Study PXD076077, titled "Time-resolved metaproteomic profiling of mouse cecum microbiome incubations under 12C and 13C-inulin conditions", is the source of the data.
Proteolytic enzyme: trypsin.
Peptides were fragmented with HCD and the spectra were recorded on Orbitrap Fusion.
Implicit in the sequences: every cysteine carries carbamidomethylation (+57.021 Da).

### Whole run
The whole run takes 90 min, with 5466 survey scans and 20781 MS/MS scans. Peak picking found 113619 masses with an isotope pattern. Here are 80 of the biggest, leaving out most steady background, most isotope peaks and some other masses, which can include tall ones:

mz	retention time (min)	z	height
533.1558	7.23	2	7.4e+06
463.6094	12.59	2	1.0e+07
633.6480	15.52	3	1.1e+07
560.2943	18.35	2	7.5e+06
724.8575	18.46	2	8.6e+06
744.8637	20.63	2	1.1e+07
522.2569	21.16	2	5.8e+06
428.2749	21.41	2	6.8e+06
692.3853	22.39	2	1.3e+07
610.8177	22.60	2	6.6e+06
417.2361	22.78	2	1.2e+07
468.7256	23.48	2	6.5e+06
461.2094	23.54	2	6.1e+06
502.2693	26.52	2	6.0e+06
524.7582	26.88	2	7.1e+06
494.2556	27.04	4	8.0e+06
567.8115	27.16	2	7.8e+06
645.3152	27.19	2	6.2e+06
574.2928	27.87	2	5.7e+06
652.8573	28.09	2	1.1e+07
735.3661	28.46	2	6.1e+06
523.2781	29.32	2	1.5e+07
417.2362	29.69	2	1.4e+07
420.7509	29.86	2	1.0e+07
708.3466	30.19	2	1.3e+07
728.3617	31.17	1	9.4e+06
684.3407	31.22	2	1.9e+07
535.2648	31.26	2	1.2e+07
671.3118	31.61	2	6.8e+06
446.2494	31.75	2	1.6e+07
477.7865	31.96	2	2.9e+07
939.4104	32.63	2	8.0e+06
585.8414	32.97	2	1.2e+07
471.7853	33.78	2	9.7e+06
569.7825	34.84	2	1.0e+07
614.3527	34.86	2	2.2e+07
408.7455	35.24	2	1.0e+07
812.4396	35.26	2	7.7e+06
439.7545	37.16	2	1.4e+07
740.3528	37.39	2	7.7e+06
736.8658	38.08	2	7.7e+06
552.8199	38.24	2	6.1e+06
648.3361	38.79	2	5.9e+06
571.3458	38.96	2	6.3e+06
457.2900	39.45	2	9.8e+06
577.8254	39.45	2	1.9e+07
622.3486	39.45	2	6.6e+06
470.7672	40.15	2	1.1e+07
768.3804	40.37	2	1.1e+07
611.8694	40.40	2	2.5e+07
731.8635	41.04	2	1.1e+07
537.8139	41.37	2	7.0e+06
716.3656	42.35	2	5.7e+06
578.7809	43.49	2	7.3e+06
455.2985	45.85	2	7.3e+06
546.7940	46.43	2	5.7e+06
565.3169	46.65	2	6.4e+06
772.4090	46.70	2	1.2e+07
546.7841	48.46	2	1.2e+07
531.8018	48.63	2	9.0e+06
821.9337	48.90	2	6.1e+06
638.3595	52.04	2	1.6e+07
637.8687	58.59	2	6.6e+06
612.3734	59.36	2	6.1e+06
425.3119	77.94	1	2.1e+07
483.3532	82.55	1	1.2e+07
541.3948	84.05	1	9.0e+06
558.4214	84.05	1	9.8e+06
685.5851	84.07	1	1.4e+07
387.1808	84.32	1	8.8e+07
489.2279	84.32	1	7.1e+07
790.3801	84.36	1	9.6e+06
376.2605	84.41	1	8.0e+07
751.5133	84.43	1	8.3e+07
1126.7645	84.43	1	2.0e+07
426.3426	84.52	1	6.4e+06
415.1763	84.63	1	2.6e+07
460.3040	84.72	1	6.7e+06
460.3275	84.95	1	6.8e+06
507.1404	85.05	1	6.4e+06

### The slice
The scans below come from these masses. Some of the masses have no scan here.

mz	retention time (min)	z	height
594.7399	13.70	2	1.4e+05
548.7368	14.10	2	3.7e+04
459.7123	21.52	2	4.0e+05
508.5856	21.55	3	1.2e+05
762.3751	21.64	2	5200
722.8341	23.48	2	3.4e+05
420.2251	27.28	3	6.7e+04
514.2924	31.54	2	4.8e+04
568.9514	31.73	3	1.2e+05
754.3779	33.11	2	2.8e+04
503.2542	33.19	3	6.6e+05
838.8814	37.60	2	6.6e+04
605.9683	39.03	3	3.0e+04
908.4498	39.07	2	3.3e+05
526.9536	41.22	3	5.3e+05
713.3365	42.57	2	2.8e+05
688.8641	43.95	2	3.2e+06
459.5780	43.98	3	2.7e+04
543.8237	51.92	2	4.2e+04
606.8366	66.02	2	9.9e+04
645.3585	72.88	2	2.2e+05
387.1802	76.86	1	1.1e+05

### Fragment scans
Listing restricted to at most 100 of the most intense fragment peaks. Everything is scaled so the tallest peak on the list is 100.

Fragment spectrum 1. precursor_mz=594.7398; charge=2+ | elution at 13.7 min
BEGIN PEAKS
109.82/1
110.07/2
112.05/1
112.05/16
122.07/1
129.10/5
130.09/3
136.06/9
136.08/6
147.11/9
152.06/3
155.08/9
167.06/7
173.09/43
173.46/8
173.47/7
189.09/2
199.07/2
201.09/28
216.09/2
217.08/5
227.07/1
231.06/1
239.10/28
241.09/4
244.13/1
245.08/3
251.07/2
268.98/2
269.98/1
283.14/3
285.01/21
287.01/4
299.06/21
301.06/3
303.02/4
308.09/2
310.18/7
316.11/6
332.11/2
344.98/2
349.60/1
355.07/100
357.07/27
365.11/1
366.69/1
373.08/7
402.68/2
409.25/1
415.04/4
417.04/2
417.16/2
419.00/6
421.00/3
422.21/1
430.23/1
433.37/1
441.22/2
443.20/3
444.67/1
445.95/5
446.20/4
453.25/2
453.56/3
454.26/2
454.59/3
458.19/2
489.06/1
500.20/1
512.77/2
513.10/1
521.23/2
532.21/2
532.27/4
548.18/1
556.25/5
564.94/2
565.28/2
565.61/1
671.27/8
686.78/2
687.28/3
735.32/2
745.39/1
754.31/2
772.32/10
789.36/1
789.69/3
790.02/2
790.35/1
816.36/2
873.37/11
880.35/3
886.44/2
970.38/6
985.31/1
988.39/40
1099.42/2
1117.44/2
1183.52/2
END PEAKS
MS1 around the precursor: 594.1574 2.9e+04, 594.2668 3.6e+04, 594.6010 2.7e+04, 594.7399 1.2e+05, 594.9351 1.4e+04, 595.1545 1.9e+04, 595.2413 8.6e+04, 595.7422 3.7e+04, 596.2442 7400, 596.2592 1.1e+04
Likeliest peptide: AEDTTDDMYK - 99%
Ion assignments: 147.11 = y1, 310.18 = y2, 441.22 = y3, 556.25 = y4, 671.27 = y5, 772.32 = y6, 873.37 = y7, 988.39 = y8, 1117.44 = y9, 201.09 = b2, 316.11 = b3, 417.16 = b4, 129.10 = y1-H2O, 130.09 = y1-NH3, 754.31 = y6-H2O, 970.38 = y8-H2O, 1099.42 = y9-H2O, 500.20 = b5-H2O, 173.09 = a2, 332.11 = internal-TDD, 136.08 = immonium Y

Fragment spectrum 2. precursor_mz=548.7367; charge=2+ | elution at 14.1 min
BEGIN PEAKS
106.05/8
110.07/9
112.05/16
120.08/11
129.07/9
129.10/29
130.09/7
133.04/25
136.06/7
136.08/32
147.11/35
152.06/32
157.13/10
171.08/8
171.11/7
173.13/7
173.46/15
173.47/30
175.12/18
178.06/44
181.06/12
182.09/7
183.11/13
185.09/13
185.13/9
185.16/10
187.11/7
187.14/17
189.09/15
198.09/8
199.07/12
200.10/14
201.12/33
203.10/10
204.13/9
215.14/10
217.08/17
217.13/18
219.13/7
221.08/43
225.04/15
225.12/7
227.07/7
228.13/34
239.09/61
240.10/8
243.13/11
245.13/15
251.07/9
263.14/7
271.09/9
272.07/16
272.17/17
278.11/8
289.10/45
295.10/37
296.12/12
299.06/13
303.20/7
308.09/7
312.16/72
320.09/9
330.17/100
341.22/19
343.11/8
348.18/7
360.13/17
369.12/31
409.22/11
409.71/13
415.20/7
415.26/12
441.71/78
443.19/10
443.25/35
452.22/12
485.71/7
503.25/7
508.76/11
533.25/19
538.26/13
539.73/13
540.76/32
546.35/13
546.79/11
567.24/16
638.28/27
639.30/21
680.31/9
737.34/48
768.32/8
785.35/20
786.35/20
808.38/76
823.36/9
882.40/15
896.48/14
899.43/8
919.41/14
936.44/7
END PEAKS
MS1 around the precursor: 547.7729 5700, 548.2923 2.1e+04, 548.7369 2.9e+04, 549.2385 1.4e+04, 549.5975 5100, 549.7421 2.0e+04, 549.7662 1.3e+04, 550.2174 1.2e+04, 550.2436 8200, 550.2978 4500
Likeliest peptide: CQAGFCTPR - 99%
Ion assignments: 175.12 = y1, 272.17 = y2, 533.25 = y4, 680.31 = y5, 737.34 = y6, 808.38 = y7, 936.44 = y8, 289.10 = b2, 360.13 = b3, 919.41 = y8-NH3, 271.09 = b2-H2O, 272.07 = b2-NH3, 343.11 = b3-NH3, 133.04 = a1, 539.73 = p-H2O 2+, 120.08 = immonium F

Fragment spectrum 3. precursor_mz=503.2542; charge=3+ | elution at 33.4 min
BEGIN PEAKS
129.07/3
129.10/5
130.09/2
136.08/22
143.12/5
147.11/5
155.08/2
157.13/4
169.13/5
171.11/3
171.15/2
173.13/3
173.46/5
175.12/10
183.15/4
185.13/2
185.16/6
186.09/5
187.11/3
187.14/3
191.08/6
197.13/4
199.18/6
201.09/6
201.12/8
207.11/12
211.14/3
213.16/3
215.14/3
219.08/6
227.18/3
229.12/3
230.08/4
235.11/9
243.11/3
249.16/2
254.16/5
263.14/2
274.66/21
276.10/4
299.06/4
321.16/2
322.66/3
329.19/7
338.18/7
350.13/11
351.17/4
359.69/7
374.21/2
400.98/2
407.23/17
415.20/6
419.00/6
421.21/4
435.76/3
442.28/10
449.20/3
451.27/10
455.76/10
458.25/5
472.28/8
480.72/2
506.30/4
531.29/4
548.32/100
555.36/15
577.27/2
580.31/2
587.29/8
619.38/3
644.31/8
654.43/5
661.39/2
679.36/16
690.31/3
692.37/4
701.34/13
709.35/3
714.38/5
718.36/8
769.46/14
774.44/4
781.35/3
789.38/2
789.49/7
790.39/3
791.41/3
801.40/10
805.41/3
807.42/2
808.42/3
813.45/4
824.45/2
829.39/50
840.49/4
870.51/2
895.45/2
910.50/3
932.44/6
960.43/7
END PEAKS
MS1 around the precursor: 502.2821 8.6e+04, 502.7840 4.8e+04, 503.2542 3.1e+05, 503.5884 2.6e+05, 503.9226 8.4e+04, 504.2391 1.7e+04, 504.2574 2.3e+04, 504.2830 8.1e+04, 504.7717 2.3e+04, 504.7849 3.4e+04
Likeliest peptide: RPGFEGGQMPLYR - 99%
Ion assignments: 175.12 = y1, 338.18 = y2, 451.27 = y3, 548.32 = y4, 274.66 = y4 2+, 679.36 = y5, 807.42 = y6, 254.16 = b2, 458.25 = b4, 587.29 = b5, 644.31 = b6, 322.66 = b6 2+, 701.34 = b7, 351.17 = b7 2+, 829.39 = b8, 415.20 = b8 2+, 960.43 = b9, 480.72 = b9 2+, 321.16 = y2-NH3, 531.29 = y4-NH3, 790.39 = y6-NH3, 577.27 = b11-NH3 2+, 801.40 = a8, 932.44 = a9, 155.08 = internal-PG, 183.15 = internal-PL-CO, 186.09 = internal-GQ, 211.14 = internal-PL, 243.11 = internal-GGQ, 374.21 = internal-PLY, 136.08 = immonium Y

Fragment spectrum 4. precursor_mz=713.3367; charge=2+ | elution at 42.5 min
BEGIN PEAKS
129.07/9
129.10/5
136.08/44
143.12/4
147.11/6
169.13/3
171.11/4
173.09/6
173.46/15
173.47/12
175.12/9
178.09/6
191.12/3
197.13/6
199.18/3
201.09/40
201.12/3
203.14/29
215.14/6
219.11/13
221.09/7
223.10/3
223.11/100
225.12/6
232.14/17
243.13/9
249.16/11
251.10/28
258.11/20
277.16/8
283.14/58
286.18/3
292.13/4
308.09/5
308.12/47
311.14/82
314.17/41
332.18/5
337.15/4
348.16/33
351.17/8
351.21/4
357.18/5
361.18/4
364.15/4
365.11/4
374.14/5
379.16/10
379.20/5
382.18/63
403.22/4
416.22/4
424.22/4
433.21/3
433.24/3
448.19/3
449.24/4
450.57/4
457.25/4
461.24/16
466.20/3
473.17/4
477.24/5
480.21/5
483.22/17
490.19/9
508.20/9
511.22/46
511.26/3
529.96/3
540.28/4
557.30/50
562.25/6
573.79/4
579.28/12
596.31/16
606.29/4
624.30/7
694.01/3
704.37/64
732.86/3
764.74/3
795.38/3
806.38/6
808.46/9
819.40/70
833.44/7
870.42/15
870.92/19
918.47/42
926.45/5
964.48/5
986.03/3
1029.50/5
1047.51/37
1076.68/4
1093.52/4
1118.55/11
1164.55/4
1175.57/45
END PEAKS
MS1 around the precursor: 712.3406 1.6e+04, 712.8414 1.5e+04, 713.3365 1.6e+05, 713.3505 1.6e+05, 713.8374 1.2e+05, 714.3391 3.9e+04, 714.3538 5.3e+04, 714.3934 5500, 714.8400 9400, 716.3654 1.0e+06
Likeliest peptide: SYGAEVDFPVEGR - 99%
Ion assignments: 175.12 = y1, 232.14 = y2, 361.18 = y3, 557.30 = y5, 704.37 = y6, 819.40 = y7, 918.47 = y8, 1047.51 = y9, 1118.55 = y10, 1175.57 = y11, 251.10 = b2, 308.12 = b3, 379.16 = b4, 508.20 = b5, 540.28 = y5-NH3, 1029.50 = y9-H2O, 579.28 = y11-H2O 2+, 490.19 = b5-H2O, 223.11 = a2, 351.17 = a4, 480.21 = a5, 129.07 = internal-GA, 169.13 = internal-PV-CO, 173.09 = internal-AE-CO, 197.13 = internal-PV, 201.09 = internal-AE, 221.09 = internal-YG, 258.11 = internal-GAE, 292.13 = internal-YGA, 357.18 = internal-GAEV, 136.08 = immonium Y

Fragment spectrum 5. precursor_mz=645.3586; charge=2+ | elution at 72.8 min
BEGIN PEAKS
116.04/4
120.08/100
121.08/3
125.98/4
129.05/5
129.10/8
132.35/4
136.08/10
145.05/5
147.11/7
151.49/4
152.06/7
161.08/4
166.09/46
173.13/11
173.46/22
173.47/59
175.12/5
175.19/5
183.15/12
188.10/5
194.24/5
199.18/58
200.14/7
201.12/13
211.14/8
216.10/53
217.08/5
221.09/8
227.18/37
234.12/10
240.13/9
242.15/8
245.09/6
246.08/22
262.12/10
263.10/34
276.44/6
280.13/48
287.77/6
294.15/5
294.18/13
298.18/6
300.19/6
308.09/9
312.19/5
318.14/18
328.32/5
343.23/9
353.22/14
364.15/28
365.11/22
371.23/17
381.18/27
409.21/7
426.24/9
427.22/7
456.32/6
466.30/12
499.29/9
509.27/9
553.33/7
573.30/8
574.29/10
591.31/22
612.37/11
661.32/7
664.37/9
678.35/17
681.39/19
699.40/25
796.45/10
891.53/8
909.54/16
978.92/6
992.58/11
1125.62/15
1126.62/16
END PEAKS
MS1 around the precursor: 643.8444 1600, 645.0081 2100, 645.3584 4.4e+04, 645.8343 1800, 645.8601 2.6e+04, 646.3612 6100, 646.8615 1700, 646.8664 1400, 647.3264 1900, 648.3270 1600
Likeliest peptide: LLGSIQSPITNF - 99%
Ion assignments: 166.09 = y1, 280.13 = y2, 381.18 = y3, 591.31 = y5, 678.35 = y6, 227.18 = b2, 371.23 = b4, 612.37 = b6, 699.40 = b7, 796.45 = b8, 909.54 = b9, 262.12 = y2-H2O, 263.10 = y2-NH3, 364.15 = y3-NH3, 573.30 = y5-H2O, 574.29 = y5-NH3, 661.32 = y6-NH3, 353.22 = b4-H2O, 466.30 = b5-H2O, 681.39 = b7-H2O, 891.53 = b9-H2O, 992.58 = b10-H2O, 199.18 = a2, 343.23 = a4, 173.13 = internal-SI-CO, 183.15 = internal-PI-CO, 188.10 = internal-QS-CO, 201.12 = internal-SI, 211.14 = internal-PI, 216.10 = internal-QS, 242.15 = internal-IQ, 294.18 = internal-PIT-H2O, 298.18 = internal-SPI, 312.19 = internal-PIT, 426.24 = internal-IQSP, 120.08 = immonium F

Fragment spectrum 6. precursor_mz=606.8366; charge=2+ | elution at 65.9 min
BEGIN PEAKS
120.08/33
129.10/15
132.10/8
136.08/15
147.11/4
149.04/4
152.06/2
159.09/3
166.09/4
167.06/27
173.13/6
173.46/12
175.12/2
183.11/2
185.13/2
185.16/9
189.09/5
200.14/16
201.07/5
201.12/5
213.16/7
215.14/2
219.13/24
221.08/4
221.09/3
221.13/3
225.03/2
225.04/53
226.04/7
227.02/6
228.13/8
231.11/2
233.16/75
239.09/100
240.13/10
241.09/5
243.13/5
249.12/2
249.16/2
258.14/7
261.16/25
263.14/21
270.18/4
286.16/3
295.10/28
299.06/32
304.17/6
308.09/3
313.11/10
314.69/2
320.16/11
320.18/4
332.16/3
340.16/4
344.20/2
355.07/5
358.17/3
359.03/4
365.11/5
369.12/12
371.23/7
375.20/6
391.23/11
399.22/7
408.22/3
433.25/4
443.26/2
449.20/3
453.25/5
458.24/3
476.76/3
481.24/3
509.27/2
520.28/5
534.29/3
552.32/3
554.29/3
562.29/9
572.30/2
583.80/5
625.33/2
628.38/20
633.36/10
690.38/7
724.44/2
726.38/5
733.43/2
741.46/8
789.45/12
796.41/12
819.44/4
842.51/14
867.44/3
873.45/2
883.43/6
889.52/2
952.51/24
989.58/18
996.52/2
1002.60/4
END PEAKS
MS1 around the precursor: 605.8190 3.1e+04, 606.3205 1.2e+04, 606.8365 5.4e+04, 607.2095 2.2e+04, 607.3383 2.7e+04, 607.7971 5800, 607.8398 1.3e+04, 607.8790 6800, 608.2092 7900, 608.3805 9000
Likeliest peptide: FIYGVLEKPF - 99%
Ion assignments: 166.09 = y1, 263.14 = y2, 391.23 = y3, 520.28 = y4, 633.36 = y5, 789.45 = y7, 952.51 = y8, 476.76 = y8 2+, 261.16 = b2, 481.24 = b4, 233.16 = a2, 453.25 = a4, 270.18 = internal-GVL, 320.16 = internal-YGV, 371.23 = internal-LEK, 399.22 = internal-GVLE, 433.25 = internal-IYGV, 120.08 = immonium F, 136.08 = immonium Y

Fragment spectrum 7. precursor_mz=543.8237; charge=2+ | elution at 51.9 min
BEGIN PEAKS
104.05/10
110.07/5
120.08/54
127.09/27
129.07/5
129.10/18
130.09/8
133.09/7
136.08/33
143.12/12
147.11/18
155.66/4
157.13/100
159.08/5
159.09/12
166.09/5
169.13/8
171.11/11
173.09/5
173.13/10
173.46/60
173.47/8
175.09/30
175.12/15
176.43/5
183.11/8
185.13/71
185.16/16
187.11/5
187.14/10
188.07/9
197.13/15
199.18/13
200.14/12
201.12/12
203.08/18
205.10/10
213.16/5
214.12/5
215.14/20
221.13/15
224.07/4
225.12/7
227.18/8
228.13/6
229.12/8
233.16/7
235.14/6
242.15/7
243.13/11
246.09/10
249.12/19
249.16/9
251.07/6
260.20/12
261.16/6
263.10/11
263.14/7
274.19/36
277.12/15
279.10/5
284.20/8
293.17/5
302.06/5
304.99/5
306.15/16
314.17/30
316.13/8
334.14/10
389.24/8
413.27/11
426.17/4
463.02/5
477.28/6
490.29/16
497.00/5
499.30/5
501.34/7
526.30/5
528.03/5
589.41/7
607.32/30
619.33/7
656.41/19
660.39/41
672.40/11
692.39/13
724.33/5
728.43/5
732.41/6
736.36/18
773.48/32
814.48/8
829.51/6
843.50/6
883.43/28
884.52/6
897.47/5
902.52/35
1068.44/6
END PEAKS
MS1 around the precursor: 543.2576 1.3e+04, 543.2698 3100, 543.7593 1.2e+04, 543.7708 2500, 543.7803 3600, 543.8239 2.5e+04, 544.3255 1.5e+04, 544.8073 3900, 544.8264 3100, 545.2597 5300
Likeliest peptide: no reliable match

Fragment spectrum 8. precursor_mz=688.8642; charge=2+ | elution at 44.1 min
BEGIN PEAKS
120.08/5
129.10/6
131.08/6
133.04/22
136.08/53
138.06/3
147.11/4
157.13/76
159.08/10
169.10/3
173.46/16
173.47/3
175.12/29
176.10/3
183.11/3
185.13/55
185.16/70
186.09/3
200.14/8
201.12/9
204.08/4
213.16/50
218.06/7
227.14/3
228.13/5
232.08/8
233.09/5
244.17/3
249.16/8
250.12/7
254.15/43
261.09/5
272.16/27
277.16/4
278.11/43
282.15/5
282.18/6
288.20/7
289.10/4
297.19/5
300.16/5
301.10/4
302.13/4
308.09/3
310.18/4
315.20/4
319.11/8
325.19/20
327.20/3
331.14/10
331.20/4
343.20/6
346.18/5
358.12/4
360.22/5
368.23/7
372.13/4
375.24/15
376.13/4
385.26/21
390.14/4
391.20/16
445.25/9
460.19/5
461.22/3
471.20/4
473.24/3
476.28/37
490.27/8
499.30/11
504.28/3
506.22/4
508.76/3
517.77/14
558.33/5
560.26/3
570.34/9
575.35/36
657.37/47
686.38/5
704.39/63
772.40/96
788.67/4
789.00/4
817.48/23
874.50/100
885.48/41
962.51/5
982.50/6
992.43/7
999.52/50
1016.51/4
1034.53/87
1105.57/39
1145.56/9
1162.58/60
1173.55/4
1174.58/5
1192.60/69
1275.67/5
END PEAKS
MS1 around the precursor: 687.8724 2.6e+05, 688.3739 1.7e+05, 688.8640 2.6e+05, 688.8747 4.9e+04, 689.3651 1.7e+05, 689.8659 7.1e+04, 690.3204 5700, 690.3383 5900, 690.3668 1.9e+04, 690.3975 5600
Likeliest peptide: ALSACGLEVTSIR - 99%
Ion assignments: 175.12 = y1, 288.20 = y2, 375.24 = y3, 476.28 = y4, 575.35 = y5, 704.39 = y6, 817.48 = y7, 874.50 = y8, 1034.53 = y9, 517.77 = y9 2+, 1105.57 = y10, 1192.60 = y11, 185.13 = b2, 272.16 = b3, 343.20 = b4, 560.26 = b6, 558.33 = y5-NH3, 686.38 = y6-H2O, 1016.51 = y9-H2O, 508.76 = y9-H2O 2+, 254.15 = b3-H2O, 325.19 = b4-H2O, 157.13 = a2, 244.17 = a3, 315.20 = a4, 131.08 = internal-SA-CO, 159.08 = internal-SA, 183.11 = internal-LS-H2O, 201.12 = internal-LS, 204.08 = internal-AC-CO, 218.06 = internal-CG, 232.08 = internal-AC, 282.15 = internal-GLE-H2O, 289.10 = internal-ACG, 300.16 = internal-GLE, 301.10 = internal-SAC-H2O, 319.11 = internal-SAC, 331.14 = internal-CGL, 376.13 = internal-SACG, 460.19 = internal-CGLE, 133.04 = immonium C(cam)

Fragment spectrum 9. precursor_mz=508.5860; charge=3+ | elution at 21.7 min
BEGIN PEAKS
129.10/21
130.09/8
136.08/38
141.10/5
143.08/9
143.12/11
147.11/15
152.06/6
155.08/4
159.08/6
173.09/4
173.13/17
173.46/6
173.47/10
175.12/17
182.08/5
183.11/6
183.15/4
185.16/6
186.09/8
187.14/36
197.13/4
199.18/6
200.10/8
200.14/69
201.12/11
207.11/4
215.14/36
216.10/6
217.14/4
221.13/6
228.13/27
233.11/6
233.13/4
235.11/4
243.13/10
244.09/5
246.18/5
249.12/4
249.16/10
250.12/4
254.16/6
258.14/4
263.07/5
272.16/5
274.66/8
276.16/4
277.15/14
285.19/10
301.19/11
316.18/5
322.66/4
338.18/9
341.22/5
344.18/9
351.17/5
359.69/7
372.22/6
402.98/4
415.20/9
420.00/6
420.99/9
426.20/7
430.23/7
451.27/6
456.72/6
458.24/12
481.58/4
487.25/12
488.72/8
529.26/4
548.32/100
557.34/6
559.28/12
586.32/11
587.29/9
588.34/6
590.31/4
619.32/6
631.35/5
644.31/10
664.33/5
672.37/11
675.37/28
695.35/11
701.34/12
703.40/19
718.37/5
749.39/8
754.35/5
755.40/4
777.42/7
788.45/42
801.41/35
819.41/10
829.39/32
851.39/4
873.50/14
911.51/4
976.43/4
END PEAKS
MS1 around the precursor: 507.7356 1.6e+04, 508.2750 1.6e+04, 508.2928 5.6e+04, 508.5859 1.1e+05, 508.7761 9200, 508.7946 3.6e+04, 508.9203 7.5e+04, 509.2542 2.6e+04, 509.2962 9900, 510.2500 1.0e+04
Relative to scan 3, the neutral mass is about 16.00 Da heavier. Shared peaks include scan 3's b7 2+, b8, b8 2+, y1, y2, y3, y4 and y4 2+. Shifted by that mass, divided by the ion's charge: scan 3's b9 to 976.43, b9 2+ to 488.72, y5 to 695.35.
Likeliest peptide: RPGFEGGQM[+15.9949]PLYR - 99%
Ion assignments: 175.12 = y1, 338.18 = y2, 451.27 = y3, 548.32 = y4, 274.66 = y4 2+, 695.35 = y5, 254.16 = b2, 587.29 = b5, 644.31 = b6, 322.66 = b6 2+, 701.34 = b7, 351.17 = b7 2+, 829.39 = b8, 415.20 = b8 2+, 976.43 = b9, 488.72 = b9 2+, 631.35 = y5-CH4SO, 487.25 = p-CH4SO 3+, 244.09 = internal-EGG, 136.08 = immonium Y

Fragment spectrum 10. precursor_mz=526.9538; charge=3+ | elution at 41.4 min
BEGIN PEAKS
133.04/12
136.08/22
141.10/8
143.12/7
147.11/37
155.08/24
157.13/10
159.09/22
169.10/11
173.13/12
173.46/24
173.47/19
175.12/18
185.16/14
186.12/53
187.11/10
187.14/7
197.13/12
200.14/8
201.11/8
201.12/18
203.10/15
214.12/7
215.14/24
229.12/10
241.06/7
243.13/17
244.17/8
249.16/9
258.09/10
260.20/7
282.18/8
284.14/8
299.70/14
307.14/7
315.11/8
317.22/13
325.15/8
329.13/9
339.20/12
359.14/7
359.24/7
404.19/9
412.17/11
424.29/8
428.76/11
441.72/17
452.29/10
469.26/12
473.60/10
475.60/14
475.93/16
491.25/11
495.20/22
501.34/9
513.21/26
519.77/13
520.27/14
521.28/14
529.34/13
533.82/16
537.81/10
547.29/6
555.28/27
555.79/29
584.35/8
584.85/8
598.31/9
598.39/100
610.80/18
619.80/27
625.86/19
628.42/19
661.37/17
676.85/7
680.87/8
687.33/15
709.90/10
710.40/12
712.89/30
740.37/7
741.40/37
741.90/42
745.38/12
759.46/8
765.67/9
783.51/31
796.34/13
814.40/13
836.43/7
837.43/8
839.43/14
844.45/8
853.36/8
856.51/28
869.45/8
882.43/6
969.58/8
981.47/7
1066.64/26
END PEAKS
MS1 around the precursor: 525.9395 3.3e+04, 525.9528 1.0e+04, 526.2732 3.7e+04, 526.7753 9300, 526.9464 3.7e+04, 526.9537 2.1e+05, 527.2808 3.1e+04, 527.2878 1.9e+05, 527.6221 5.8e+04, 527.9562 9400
Likeliest peptide: PGPCTPWGKPALGLK - 99%
Ion assignments: 147.11 = y1, 260.20 = y2, 317.22 = y3, 501.34 = y5, 598.39 = y6, 299.70 = y6 2+, 783.51 = y8, 969.58 = y9, 1066.64 = y10, 533.82 = y10 2+, 584.35 = y11 2+, 712.89 = y13 2+, 475.60 = y13 3+, 741.40 = y14 2+, 155.08 = b2, 412.17 = b4, 513.21 = b5, 796.34 = b7, 853.36 = b8, 981.47 = b9, 495.20 = b5-H2O, 521.28 = p-NH3 3+, 282.18 = internal-PAL, 315.11 = internal-GPC, 339.20 = internal-PALG, 359.14 = internal-PCT, 452.29 = internal-PALGL, 469.26 = internal-PWGK, 133.04 = immonium C(cam), 159.09 = immonium W, 475.93 = y13 3+ 13C, 584.85 = y11 2+ 13C, 741.90 = y14 2+ 13C

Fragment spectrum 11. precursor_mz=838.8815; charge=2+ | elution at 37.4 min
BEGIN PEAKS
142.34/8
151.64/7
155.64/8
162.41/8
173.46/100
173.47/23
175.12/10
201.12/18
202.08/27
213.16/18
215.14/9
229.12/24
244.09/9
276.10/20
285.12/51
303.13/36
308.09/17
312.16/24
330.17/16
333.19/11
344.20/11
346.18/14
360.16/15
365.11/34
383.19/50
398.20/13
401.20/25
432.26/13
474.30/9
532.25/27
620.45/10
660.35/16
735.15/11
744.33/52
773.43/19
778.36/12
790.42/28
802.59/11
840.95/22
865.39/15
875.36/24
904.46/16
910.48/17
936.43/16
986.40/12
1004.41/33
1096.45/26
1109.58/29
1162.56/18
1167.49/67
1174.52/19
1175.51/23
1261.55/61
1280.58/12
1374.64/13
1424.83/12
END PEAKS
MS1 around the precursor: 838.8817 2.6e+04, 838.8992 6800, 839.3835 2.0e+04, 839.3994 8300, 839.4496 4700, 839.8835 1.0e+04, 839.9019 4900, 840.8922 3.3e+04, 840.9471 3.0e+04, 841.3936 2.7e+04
Likeliest peptide: SNTISGIEMPDGENGR - 99%
Ion assignments: 175.12 = y1, 346.18 = y3, 532.25 = y5, 744.33 = y7, 875.36 = y8, 1004.41 = y9, 1174.52 = y11, 1261.55 = y12, 1374.64 = y13, 202.08 = b2, 303.13 = b3, 986.40 = y9-H2O, 285.12 = b3-H2O, 398.20 = b4-H2O, 1175.51 = y11 13C

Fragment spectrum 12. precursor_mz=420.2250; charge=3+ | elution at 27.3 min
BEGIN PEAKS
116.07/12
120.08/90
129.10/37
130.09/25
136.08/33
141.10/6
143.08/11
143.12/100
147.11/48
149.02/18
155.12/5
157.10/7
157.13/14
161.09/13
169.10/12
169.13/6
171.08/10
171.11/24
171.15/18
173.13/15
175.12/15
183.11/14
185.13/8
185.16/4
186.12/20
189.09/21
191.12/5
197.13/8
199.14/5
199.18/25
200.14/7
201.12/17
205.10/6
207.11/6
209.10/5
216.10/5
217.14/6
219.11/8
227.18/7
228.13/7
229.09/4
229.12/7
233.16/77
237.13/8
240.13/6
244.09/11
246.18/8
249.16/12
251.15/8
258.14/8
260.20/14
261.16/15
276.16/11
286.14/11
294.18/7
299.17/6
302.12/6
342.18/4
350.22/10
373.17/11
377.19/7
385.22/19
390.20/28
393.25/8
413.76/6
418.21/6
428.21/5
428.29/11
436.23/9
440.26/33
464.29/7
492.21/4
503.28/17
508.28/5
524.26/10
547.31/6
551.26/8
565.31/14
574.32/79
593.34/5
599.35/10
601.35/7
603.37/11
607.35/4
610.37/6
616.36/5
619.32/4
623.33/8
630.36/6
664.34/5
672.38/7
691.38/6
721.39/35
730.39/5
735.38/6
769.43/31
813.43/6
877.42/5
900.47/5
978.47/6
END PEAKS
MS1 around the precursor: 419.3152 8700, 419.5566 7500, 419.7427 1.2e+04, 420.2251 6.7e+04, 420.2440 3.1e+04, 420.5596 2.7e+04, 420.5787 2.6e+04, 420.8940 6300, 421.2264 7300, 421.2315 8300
Likeliest peptide: GLSTMPAHAFVK - 99%
Ion assignments: 147.11 = y1, 246.18 = y2, 393.25 = y3, 197.13 = y3 2+, 464.29 = y4, 601.35 = y5, 672.38 = y6, 769.43 = y7, 385.22 = y7 2+, 900.47 = y8, 171.11 = b2, 258.14 = b3, 129.10 = y1-H2O, 130.09 = y1-NH3, 240.13 = b3-H2O, 143.12 = a2, 377.19 = internal-PAHA, 524.26 = internal-PAHAF, 623.33 = internal-PAHAFV, 120.08 = immonium F

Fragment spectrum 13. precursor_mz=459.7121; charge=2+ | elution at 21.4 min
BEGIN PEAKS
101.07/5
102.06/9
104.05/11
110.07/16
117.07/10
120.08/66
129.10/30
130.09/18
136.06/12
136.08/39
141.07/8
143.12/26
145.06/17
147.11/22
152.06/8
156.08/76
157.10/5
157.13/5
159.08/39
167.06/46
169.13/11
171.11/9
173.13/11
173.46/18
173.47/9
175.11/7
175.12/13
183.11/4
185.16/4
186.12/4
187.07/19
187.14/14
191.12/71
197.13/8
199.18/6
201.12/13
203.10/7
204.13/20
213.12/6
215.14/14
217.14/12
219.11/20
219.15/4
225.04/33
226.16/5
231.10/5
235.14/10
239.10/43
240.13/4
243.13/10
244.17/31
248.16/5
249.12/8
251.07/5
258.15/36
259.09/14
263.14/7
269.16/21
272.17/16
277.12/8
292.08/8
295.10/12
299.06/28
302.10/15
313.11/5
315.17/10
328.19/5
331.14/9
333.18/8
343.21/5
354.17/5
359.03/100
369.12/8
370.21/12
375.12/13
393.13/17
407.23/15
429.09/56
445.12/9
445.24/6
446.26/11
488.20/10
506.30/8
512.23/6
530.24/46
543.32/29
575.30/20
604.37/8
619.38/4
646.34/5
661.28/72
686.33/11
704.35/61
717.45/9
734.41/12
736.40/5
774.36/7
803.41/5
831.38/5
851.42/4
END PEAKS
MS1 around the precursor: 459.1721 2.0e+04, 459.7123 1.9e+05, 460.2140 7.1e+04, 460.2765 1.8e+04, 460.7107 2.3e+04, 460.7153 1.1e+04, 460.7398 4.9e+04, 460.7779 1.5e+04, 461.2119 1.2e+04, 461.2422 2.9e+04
Likeliest peptide: SGIMCTIH - 99%
Ion assignments: 156.08 = y1, 269.16 = y2, 370.21 = y3, 530.24 = y4, 661.28 = y5, 331.14 = y5 2+, 774.36 = y6, 831.38 = y7, 145.06 = b2, 258.15 = b3, 512.23 = y4-H2O, 240.13 = b3-H2O, 117.07 = a2, 375.12 = internal-MCT-H2O, 393.13 = internal-MCT, 104.05 = immonium M, 110.07 = immonium H

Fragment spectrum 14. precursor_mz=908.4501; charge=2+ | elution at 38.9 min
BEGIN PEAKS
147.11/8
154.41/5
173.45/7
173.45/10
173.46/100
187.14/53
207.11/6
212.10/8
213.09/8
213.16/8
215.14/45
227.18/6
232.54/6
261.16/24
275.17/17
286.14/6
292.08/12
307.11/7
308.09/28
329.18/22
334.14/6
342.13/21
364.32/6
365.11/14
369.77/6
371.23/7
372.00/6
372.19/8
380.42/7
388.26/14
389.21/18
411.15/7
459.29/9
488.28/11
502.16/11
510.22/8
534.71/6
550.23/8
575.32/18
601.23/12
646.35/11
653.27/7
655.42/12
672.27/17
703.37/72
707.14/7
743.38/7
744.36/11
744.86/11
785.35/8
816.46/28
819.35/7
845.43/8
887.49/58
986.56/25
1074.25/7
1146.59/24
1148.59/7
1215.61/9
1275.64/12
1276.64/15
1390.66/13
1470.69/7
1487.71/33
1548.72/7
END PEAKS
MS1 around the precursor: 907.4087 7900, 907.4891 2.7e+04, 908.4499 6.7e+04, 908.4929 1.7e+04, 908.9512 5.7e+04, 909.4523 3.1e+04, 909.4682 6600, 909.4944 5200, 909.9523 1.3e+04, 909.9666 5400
Likeliest peptide: TLNPDECVAIGASVQGGK - 99%
Ion assignments: 147.11 = y1, 261.16 = y3, 389.21 = y4, 488.28 = y5, 575.32 = y6, 646.35 = y7, 703.37 = y8, 816.46 = y9, 887.49 = y10, 986.56 = y11, 1146.59 = y12, 1275.64 = y13, 1390.66 = y14, 1487.71 = y15, 744.36 = y15 2+, 215.14 = b2, 329.18 = b3, 372.19 = y4-NH3, 1470.69 = y15-NH3, 653.27 = b6-NH3, 187.14 = a2, 212.10 = internal-NP, 213.09 = internal-PD, 342.13 = internal-PDE, 502.16 = internal-PDEC, 601.23 = internal-PDECV, 672.27 = internal-PDECVA, 744.86 = y15 2+ 13C, 1276.64 = y13 13C

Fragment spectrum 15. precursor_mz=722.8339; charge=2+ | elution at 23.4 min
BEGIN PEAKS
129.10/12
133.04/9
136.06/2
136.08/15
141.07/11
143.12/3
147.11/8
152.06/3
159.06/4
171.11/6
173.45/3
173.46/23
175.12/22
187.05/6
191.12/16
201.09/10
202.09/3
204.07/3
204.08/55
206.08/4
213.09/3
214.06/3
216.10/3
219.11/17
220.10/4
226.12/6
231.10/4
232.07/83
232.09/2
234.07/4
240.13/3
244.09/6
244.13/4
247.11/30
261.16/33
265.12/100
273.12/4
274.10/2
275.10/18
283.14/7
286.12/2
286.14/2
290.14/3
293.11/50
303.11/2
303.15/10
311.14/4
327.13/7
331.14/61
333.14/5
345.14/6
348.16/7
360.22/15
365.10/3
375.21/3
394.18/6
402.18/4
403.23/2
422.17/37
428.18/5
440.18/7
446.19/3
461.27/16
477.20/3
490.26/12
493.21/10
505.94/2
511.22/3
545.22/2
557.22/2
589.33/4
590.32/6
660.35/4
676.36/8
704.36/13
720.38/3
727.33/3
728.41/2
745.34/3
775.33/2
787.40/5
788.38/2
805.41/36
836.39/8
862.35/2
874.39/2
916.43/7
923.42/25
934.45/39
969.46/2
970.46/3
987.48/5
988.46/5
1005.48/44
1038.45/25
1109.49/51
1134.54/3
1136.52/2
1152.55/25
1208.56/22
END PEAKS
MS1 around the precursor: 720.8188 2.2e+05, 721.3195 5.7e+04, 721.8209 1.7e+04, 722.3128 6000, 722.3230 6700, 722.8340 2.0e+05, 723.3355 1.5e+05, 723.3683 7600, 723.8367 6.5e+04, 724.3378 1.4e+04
Likeliest peptide: EYFAETNETVNK - 99%
Ion assignments: 147.11 = y1, 261.16 = y2, 360.22 = y3, 461.27 = y4, 590.32 = y5, 704.36 = y6, 805.41 = y7, 934.45 = y8, 1005.48 = y9, 1152.55 = y10, 293.11 = b2, 440.18 = b3, 511.22 = b4, 129.10 = y1-H2O, 244.13 = y2-NH3, 787.40 = y7-H2O, 788.38 = y7-NH3, 916.43 = y8-H2O, 987.48 = y9-H2O, 988.46 = y9-NH3, 1134.54 = y10-H2O, 275.10 = b2-H2O, 422.17 = b3-H2O, 493.21 = b4-H2O, 265.12 = a2, 191.12 = internal-FA-CO, 201.09 = internal-AE, 213.09 = internal-ET-H2O, 216.10 = internal-TN, 219.11 = internal-FA, 231.10 = internal-ET, 244.09 = internal-NE, 283.14 = internal-YF-CO, 311.14 = internal-YF, 327.13 = internal-ETN-H2O, 345.14 = internal-ETN, 348.16 = internal-FAE, 446.19 = internal-TNET, 136.08 = immonium Y

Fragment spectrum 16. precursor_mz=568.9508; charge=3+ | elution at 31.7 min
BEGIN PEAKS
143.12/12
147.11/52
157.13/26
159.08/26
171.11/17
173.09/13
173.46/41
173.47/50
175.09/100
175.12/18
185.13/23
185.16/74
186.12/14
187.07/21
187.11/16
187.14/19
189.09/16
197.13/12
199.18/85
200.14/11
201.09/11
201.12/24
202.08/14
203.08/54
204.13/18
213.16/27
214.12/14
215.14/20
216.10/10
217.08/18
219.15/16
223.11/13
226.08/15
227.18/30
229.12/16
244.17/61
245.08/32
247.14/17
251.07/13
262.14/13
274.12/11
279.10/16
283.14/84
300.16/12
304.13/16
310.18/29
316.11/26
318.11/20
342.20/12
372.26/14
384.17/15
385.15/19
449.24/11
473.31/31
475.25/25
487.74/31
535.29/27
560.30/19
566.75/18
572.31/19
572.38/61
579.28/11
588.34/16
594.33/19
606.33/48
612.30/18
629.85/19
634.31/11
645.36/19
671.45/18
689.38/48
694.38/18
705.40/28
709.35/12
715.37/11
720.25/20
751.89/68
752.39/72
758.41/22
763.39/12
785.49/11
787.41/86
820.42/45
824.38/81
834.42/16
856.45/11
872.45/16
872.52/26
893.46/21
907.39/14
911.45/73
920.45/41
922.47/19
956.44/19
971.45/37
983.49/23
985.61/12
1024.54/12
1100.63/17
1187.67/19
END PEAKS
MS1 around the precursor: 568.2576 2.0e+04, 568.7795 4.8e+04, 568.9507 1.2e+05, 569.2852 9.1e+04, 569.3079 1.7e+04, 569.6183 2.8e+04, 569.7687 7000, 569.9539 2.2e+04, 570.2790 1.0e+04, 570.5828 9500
Likeliest peptide: MADEASDLSNVVTKPK - 90%
Ion assignments: 147.11 = y1, 244.17 = y2, 372.26 = y3, 473.31 = y4, 572.38 = y5, 671.45 = y6, 785.49 = y7, 872.52 = y8, 985.61 = y9, 1100.63 = y10, 1187.67 = y11, 594.33 = y11 2+, 629.85 = y12 2+, 694.38 = y13 2+, 751.89 = y14 2+, 787.41 = y15 2+, 203.08 = b2, 318.11 = b3, 720.25 = b7, 175.09 = a2, 316.11 = internal-ADE, 752.39 = y14 2+ 13C

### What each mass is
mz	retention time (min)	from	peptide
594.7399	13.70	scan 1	AEDTTDDMYK
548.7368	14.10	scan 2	CQAGFCTPR
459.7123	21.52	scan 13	SGIMCTIH
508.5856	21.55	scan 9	RPGFEGGQM[+15.9949]PLYR
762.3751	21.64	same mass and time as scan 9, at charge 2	RPGFEGGQM[+15.9949]PLYR
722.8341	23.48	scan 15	EYFAETNETVNK
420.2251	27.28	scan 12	GLSTMPAHAFVK
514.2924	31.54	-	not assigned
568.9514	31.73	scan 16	MADEASDLSNVVTKPK
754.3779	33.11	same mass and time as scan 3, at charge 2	RPGFEGGQMPLYR
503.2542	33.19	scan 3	RPGFEGGQMPLYR
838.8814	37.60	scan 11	SNTISGIEMPDGENGR
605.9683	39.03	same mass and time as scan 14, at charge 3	TLNPDECVAIGASVQGGK
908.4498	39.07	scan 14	TLNPDECVAIGASVQGGK
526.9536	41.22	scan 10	PGPCTPWGKPALGLK
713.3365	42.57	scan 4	SYGAEVDFPVEGR
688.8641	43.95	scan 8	ALSACGLEVTSIR
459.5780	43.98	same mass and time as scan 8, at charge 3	ALSACGLEVTSIR
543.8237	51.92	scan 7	not assigned
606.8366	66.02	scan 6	FIYGVLEKPF
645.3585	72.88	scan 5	LLGSIQSPITNF
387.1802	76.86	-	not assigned